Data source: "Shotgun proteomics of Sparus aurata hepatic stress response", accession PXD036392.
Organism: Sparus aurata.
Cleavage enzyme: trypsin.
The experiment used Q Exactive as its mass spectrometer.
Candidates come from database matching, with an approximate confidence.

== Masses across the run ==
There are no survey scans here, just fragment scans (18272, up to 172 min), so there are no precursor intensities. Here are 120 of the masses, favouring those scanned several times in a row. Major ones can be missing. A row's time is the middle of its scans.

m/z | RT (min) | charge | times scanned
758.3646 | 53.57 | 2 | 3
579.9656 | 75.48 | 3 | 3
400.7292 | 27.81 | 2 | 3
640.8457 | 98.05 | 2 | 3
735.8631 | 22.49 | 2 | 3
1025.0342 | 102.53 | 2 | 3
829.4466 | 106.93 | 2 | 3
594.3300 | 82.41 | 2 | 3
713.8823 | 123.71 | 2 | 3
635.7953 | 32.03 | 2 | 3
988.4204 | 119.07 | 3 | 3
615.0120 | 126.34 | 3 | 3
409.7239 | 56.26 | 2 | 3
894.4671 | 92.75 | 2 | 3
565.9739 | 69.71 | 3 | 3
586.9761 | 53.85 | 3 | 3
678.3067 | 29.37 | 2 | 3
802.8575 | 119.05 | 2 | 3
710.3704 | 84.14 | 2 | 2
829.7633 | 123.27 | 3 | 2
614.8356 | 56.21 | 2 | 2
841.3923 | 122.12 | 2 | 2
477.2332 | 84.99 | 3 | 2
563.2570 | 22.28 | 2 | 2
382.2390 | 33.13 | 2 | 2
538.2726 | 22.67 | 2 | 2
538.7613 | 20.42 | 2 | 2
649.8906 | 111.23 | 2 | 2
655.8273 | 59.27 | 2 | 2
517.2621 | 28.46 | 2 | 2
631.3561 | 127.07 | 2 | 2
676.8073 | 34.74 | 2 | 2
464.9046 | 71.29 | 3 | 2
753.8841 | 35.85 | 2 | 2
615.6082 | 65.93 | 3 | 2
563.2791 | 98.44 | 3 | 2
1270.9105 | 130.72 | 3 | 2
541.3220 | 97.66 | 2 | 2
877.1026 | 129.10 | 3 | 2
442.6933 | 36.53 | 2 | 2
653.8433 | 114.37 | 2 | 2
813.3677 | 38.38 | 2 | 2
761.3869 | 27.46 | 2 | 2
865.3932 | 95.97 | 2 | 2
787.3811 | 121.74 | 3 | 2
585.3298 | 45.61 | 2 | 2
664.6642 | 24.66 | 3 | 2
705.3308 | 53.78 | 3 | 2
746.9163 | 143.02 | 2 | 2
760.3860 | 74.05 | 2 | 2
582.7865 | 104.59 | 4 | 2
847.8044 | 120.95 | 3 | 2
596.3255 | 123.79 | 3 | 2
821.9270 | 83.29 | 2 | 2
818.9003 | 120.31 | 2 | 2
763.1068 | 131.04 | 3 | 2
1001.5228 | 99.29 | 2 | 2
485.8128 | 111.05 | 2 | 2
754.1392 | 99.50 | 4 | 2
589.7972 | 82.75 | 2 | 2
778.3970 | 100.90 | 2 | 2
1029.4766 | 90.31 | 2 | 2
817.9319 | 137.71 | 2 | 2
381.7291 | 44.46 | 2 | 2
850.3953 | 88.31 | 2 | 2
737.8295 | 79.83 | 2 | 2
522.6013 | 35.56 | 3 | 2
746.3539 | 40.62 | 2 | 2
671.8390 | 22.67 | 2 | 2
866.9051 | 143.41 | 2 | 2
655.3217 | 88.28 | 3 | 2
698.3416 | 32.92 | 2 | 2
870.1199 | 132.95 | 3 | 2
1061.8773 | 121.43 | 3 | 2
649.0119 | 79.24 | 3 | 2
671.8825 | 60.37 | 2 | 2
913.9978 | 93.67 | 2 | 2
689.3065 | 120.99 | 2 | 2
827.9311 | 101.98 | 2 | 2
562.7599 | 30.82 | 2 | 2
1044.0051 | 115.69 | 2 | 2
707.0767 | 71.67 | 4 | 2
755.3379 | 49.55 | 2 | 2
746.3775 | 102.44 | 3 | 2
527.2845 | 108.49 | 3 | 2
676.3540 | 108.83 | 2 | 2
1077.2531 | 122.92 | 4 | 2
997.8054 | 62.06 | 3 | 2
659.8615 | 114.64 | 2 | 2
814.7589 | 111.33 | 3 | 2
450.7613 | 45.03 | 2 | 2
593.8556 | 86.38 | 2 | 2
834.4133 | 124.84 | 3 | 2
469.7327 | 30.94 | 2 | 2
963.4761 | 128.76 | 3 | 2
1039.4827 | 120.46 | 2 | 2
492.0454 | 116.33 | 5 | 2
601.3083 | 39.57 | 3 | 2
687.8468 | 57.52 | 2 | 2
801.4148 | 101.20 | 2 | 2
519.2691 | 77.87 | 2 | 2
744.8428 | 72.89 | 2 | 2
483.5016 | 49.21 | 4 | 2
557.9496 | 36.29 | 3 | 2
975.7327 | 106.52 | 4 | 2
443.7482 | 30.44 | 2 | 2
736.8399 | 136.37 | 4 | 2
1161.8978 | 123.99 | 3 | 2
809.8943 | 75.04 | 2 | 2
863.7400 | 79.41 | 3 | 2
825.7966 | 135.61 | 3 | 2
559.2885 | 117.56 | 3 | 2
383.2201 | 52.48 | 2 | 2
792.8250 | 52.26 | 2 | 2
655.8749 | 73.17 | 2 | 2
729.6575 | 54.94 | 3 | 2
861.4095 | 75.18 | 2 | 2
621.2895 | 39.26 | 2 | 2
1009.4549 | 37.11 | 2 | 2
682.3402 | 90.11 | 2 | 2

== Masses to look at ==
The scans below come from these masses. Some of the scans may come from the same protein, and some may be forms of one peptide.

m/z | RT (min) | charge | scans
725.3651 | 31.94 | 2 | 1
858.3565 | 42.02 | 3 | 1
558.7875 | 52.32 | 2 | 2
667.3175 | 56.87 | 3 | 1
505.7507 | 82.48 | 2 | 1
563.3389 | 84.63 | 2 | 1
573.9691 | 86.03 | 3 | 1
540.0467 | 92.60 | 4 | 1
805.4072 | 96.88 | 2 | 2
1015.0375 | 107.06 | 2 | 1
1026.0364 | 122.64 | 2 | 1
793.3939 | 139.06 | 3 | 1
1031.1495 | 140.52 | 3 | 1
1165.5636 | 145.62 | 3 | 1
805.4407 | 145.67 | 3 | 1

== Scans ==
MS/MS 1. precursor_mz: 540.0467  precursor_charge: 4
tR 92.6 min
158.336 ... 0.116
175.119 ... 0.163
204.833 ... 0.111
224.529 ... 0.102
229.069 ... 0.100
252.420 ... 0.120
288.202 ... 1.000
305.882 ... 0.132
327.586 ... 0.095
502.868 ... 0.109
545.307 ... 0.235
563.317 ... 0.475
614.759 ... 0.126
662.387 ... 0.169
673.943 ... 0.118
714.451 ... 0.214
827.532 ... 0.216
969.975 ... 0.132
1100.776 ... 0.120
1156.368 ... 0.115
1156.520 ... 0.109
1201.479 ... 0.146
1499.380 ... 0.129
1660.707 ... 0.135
ID: KGYTLVSGGTDNHLVLVDLR
Estimated confidence: 0.90
Fragment annotation: 175.119 y1 | 288.202 y2 | 714.451 y6 | 827.532 y7 | 563.317 b5 | 662.387 b6 | 545.307 b5-H2O

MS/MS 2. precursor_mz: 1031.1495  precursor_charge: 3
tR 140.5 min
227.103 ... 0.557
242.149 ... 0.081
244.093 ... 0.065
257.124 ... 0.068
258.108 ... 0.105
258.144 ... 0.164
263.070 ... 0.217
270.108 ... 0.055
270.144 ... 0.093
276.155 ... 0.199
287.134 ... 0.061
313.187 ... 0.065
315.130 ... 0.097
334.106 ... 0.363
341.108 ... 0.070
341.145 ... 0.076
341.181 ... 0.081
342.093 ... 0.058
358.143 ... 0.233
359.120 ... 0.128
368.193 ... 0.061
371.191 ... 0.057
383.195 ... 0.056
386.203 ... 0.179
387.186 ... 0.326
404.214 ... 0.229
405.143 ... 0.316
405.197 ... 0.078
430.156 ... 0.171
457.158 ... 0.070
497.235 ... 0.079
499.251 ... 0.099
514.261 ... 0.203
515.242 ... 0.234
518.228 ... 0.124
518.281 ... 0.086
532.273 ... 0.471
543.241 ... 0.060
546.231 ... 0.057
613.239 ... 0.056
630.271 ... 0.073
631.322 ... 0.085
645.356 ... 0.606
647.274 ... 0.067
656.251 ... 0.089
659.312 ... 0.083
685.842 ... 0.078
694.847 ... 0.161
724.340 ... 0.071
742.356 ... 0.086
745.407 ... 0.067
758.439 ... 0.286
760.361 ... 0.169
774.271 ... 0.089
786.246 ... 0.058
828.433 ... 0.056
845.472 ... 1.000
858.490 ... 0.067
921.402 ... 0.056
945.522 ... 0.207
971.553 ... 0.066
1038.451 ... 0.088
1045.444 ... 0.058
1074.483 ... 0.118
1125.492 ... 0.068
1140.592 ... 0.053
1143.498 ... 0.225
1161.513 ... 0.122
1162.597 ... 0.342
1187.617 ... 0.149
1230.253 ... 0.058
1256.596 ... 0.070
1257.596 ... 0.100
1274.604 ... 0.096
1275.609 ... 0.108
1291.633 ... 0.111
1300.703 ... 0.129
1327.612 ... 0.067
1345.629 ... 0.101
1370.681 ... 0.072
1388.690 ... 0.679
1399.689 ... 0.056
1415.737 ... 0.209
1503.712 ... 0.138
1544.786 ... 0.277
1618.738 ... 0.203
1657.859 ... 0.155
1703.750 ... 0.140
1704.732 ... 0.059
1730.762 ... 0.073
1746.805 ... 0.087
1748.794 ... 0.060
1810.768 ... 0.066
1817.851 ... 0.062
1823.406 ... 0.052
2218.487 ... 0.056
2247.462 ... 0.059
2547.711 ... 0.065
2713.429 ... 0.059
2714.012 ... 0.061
ID: LSSAGGWTGQESLAQDDPEMWSLLQQEK
Estimated confidence: 0.99
Fragment annotation: 276.155 y2 | 404.214 y3 | 532.273 y4 | 645.356 y5 | 758.439 y6 | 845.472 y7 | 1162.597 y9 | 1291.633 y10 | 1388.690 y11 | 694.847 y11++ | 1503.712 y12 | 1618.738 y13 | 1746.805 y14 | 1817.851 y15 | 659.312 b7 | 760.361 b8 | 1074.483 b11 | 1161.513 b12 | 1274.604 b13 | 1345.629 b14 | 1703.750 b17 | 258.144 y2-H2O | 386.203 y3-H2O | 387.186 y3-NH3 | 514.261 y4-H2O | 515.242 y4-NH3 | 1370.681 y11-H2O | 685.842 y11-H2O++ | 270.144 b3-H2O | 341.181 b4-H2O | 742.356 b8-H2O | 1143.498 b12-H2O | 1256.596 b13-H2O | 631.322 a7 | 227.103 internal PE | 242.149 internal LQ | 244.093 internal QD | 257.124 internal QQ | 258.108 internal QE | 287.134 internal TGQ | 313.187 internal LAQ | 315.130 internal GQE | 358.143 internal PEM | 359.120 internal QDD | 430.156 internal AQDD | 457.158 internal DDPE | 499.251 internal LQQE | 1257.596 b13-H2O iso1 | 1275.609 b13 iso1

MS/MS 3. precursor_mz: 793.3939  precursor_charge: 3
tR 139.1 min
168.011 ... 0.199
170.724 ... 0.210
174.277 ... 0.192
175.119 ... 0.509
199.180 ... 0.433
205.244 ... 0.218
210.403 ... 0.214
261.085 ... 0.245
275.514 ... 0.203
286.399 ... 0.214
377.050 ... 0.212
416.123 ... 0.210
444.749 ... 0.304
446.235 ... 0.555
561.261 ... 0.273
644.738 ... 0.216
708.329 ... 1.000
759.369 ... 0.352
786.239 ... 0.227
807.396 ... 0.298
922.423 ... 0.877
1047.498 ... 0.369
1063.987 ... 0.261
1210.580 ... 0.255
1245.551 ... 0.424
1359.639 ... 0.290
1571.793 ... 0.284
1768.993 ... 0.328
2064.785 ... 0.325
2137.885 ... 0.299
ID: (-17.03)-QAPQTIHLPTGDTLDVFDAAER
Estimated confidence: 0.90
Fragment annotation: 175.119 y1 | 446.235 y4 | 561.261 y5 | 708.329 y6 | 807.396 y7 | 922.423 y8 | 759.369 b7

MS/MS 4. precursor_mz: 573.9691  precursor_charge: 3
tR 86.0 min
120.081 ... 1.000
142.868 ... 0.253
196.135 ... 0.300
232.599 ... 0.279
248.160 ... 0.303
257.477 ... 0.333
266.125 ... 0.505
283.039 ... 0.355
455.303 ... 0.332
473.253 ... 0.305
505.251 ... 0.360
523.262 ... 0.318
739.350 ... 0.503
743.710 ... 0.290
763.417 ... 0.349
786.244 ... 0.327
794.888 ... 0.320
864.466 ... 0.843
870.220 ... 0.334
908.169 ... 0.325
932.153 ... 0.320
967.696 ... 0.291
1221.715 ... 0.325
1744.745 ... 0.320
ID: HQGSLFSVTSDLTVTK
Estimated confidence: 0.90
Fragment annotation: 248.160 y2 | 763.417 y7 | 864.466 y8 | 266.125 b2 | 523.262 b5 | 505.251 b5-H2O | 739.350 b7-H2O | 120.081 imm(F)

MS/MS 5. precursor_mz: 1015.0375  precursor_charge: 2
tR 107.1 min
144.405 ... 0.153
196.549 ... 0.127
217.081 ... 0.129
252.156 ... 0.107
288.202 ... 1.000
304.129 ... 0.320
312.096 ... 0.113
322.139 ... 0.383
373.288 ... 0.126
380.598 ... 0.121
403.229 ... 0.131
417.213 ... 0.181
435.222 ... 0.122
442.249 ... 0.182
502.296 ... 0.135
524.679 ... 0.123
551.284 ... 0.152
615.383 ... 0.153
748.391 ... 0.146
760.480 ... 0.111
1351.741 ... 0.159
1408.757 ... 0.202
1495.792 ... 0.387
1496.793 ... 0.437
ID: GYTLVSGGTDNHLVLVDLR
Estimated confidence: 0.99
Fragment annotation: 288.202 y2 | 403.229 y3 | 502.296 y4 | 615.383 y5 | 1351.741 y12 | 1408.757 y13 | 1495.792 y14 | 748.391 y14++ | 322.139 b3 | 435.222 b4 | 304.129 b3-H2O | 417.213 b4-H2O | 217.081 internal TD | 1496.793 y14 iso1

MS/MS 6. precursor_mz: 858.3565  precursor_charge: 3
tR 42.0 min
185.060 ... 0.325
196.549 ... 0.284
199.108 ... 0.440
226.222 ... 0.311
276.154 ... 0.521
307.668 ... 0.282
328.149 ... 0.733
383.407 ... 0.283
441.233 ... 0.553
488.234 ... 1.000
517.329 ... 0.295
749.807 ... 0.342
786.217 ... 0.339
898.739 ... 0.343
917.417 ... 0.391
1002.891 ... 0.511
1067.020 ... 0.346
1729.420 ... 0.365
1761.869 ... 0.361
ID: TPELEGPDEDEEDEAGEKDPDEK
Estimated confidence: 0.90
Fragment annotation: 276.154 y2 | 488.234 y4 | 917.417 y8 | 199.108 b2 | 328.149 b3 | 441.233 b4

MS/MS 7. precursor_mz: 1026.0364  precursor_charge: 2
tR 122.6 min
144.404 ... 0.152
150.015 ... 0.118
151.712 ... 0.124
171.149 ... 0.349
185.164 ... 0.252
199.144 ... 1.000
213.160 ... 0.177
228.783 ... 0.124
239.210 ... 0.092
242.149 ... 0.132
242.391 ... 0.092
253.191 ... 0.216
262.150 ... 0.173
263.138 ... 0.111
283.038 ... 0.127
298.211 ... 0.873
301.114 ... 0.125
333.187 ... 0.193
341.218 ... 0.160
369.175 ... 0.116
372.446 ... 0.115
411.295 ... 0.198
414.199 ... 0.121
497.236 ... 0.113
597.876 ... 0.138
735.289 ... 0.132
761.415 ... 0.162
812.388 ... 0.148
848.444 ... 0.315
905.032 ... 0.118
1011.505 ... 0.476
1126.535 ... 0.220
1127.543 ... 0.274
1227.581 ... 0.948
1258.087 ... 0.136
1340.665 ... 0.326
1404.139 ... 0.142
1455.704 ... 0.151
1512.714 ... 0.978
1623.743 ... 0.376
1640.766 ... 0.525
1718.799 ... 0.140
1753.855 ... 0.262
ID: VVVIQGDITDYSSVLEASR
Estimated confidence: 0.99
Fragment annotation: 262.150 y2 | 333.187 y3 | 761.415 y7 | 848.444 y8 | 1011.505 y9 | 1126.535 y10 | 1227.581 y11 | 1340.665 y12 | 1455.704 y13 | 1512.714 y14 | 1640.766 y15 | 1753.855 y16 | 199.144 b2 | 298.211 b3 | 411.295 b4 | 1623.743 y15-NH3 | 171.149 a2 | 185.164 internal VI-CO | 213.160 internal VI | 242.149 internal IQ | 301.114 internal QGD | 341.218 internal VIQ | 414.199 internal IQGD | 1127.543 y10 iso1

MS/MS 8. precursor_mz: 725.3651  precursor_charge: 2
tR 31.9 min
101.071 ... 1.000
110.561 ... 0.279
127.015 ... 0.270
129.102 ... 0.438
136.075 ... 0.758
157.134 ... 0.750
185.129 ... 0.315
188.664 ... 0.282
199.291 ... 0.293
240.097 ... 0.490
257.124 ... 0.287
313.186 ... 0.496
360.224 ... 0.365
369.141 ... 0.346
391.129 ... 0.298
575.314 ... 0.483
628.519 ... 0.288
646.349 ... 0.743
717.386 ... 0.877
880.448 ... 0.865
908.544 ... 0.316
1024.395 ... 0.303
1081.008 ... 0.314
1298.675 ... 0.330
ID: ALQQEYAASQAAAK
Estimated confidence: 0.90
Fragment annotation: 360.224 y4 | 575.314 y6 | 646.349 y7 | 717.386 y8 | 880.448 y9 | 185.129 b2 | 313.186 b3 | 129.102 y1-H2O | 157.134 a2 | 257.124 internal QQ | 101.071 imm(Q) | 136.075 imm(Y)

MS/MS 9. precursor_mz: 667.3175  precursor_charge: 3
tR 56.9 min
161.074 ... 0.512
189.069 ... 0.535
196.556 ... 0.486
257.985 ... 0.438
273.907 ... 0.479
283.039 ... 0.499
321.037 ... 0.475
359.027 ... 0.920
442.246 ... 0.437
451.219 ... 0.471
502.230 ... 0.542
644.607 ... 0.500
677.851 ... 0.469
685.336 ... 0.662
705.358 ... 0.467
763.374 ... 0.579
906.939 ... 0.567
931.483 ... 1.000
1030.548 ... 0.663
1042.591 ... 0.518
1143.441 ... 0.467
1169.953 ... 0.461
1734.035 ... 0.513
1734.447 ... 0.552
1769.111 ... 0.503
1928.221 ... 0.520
ID: GMEEAIDSHVVAEEEARK
Estimated confidence: 0.60
Fragment annotation: 931.483 y8 | 1030.548 y9 | 685.336 y12++ | 189.069 b2 | 161.074 a2

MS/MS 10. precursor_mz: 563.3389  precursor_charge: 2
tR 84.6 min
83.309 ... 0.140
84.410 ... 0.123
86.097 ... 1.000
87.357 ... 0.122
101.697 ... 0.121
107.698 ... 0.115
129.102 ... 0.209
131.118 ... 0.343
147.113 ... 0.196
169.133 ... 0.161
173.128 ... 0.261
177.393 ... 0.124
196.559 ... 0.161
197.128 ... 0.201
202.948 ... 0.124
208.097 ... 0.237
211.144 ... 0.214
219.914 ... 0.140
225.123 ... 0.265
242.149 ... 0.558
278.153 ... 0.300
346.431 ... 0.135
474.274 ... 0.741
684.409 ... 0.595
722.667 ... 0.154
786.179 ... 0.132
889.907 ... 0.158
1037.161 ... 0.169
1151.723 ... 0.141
ID: LQTVPLPVMK
Estimated confidence: 0.99
Fragment annotation: 147.113 y1 | 278.153 y2 | 474.274 y4 | 684.409 y6 | 242.149 b2 | 129.102 y1-H2O | 225.123 b2-NH3 | 169.133 internal VP-CO | 197.128 internal VP | 211.144 internal PL | 86.097 imm(L/I)

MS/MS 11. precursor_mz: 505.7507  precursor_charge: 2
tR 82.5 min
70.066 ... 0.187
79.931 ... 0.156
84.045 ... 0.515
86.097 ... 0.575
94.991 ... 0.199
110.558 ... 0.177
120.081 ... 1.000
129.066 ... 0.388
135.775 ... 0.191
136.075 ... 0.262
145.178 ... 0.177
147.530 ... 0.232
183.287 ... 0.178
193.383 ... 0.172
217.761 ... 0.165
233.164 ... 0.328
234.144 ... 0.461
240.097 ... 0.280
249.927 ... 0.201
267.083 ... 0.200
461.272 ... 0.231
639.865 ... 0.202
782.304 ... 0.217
ID: (-17.03)-QQFYNLSK
Estimated confidence: 0.90
Fragment annotation: 234.144 y2 | 461.272 y4 | 240.097 b2 | 84.045 a1 | 86.097 imm(L/I) | 120.081 imm(F) | 136.075 imm(Y)

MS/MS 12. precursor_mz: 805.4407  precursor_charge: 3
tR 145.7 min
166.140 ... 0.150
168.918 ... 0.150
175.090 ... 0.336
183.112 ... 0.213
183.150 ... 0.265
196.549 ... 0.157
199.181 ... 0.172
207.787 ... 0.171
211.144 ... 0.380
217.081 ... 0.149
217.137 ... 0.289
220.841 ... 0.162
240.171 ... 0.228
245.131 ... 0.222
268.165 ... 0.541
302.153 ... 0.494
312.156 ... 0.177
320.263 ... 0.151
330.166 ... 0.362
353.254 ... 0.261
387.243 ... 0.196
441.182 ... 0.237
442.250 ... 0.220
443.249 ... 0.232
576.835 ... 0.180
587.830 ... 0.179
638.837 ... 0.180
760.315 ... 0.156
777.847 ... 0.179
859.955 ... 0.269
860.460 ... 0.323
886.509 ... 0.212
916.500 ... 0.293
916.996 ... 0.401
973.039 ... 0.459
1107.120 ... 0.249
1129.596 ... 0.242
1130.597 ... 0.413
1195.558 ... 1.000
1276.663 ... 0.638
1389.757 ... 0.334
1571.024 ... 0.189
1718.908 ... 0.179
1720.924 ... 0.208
ID: AMGPLILSELLFNENIRDQIK
Estimated confidence: 0.90
Fragment annotation: 886.509 y7 | 1129.596 y9 | 1276.663 y10 | 638.837 y10++ | 1389.757 y11 | 1718.908 y14 | 859.955 y14++ | 916.500 y15++ | 973.039 y16++ | 175.090 a2 | 268.165 internal GPL | 312.156 internal LSE-H2O | 330.166 internal LSE | 443.249 internal ILSE | 860.460 y14++ iso1 | 916.996 y15++ iso1

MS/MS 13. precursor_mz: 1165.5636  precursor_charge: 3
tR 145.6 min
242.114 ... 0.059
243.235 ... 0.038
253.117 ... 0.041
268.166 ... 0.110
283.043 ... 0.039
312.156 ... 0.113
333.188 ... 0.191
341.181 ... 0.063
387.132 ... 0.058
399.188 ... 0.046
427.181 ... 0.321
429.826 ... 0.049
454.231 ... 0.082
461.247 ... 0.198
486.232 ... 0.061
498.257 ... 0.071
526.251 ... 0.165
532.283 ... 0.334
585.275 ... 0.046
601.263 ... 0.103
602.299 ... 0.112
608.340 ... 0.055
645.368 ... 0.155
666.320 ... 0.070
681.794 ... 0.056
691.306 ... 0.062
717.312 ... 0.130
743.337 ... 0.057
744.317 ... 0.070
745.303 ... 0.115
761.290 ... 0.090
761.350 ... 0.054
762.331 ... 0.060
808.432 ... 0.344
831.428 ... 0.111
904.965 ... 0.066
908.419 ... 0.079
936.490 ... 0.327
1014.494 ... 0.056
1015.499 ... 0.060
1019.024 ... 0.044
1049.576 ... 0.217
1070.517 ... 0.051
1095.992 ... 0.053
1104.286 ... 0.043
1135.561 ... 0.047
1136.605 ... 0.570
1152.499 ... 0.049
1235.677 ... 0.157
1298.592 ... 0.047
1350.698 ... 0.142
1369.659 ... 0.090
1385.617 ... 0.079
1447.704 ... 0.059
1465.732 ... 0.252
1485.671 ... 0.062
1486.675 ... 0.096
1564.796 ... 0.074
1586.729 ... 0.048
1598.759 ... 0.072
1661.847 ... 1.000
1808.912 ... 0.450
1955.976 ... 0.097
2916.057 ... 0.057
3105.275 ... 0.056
ID: ATIANMC(+57.02)P(+15.99)EYGATAAFFPVDDVSIQYLAQTGR via the M+1 peak
Estimated confidence: 0.90
Fragment annotation: 333.188 y3 | 461.247 y4 | 532.283 y5 | 645.368 y6 | 808.432 y7 | 936.490 y8 | 1049.576 y9 | 1136.605 y10 | 1235.677 y11 | 1350.698 y12 | 1465.732 y13 | 1564.796 y14 | 1661.847 y15 | 831.428 y15++ | 1808.912 y16 | 904.965 y16++ | 1955.976 y17 | 602.299 b6 | 762.331 b7 | 1447.704 y13-H2O | 268.166 b3-H2O | 454.231 b5-NH3 | 585.275 b6-NH3 | 744.317 b7-H2O | 745.303 b7-NH3 | 312.156 internal PVD | 427.181 internal PVDD | 526.251 internal PVDDV

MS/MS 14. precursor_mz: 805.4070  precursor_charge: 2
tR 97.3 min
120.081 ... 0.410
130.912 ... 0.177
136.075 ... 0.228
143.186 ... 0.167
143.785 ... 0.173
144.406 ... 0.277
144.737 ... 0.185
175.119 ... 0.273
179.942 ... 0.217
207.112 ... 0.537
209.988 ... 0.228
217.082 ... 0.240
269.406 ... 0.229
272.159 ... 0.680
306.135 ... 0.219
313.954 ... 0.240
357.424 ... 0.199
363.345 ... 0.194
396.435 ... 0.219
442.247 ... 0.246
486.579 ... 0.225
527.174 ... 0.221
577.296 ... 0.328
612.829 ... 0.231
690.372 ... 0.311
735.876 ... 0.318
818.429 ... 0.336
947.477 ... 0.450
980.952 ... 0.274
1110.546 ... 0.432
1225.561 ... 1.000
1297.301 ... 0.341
ID: TGLIDYEQLETTAR
Estimated confidence: 0.99
Fragment annotation: 175.119 y1 | 577.296 y5 | 690.372 y6 | 818.429 y7 | 947.477 y8 | 1110.546 y9 | 1225.561 y10 | 272.159 b3 | 136.075 imm(Y)

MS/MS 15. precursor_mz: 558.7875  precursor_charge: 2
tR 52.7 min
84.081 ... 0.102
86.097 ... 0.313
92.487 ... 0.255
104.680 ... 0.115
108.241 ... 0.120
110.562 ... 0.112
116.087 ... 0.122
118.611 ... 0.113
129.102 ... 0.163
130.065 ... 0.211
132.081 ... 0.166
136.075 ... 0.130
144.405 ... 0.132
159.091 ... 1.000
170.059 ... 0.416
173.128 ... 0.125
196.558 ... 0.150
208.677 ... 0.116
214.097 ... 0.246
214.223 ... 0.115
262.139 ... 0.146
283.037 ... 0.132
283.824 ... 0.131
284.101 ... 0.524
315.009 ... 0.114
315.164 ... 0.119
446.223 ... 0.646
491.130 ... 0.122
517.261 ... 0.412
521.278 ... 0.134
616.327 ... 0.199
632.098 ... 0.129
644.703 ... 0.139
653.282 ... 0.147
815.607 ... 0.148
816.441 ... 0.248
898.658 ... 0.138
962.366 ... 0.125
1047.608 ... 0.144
ID: WNSLVAPSDK
Estimated confidence: 0.99
Fragment annotation: 262.139 y2 | 446.223 y4 | 517.261 y5 | 616.327 y6 | 816.441 y8 | 129.102 y1-H2O | 284.101 b2-NH3 | 315.164 internal NSL | 84.081 imm(K-NH3) | 86.097 imm(L/I) | 159.091 imm(W)

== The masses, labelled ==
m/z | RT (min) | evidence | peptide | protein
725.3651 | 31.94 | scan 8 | ALQQEYAASQAAAK | CORO7
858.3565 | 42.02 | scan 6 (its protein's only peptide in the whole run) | TPELEGPDEDEEDEAGEKDPDEK | TMX3 (rests on one peptide)
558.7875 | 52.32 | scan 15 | WNSLVAPSDK | ACO1
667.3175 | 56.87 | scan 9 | GMEEAIDSHVVAEEEARK (uncertain) | IMMT, if the peptide is right
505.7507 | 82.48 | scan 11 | (-17.03)-QQFYNLSK | ACO1
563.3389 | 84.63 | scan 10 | LQTVPLPVMK | RGN
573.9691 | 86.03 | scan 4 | HQGSLFSVTSDLTVTK | RGN
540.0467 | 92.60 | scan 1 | KGYTLVSGGTDNHLVLVDLR | SHMT2
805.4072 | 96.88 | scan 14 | TGLIDYEQLETTAR | SHMT2
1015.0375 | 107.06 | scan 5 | GYTLVSGGTDNHLVLVDLR | SHMT2
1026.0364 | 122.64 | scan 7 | VVVIQGDITDYSSVLEASR | HSD3B7
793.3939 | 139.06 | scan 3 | (-17.03)-QAPQTIHLPTGDTLDVFDAAER | ACO1
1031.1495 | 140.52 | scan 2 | LSSAGGWTGQESLAQDDPEMWSLLQQEK | SHMT2
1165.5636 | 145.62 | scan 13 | ATIANMC(+57.02)P(+15.99)EYGATAAFFPVDDVSIQYLAQTGR via the M+1 peak | ACO1
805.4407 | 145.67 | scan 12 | AMGPLILSELLFNENIRDQIK | EIF5

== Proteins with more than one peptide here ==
- Scans 1, 2, 5 and 14: 4 peptides of Serine hydroxymethyltransferase (SHMT2, A0A671VP96). These scans cover residues 84-111, 248-261 and 414-433 of its 550 residues.
- Scans 3, 11, 13 and 15: 4 peptides of Cytoplasmic aconitate hydratase (ACO1, A0A671UBD4). These scans cover residues 32-39, 307-338, 636-645 and 750-771 of its 903 residues.
- Scans 4 and 10: 2 peptides of Regucalcin (RGN, A0A671YSJ5). These scans cover residues 132-147 and 237-246 of its 301 residues.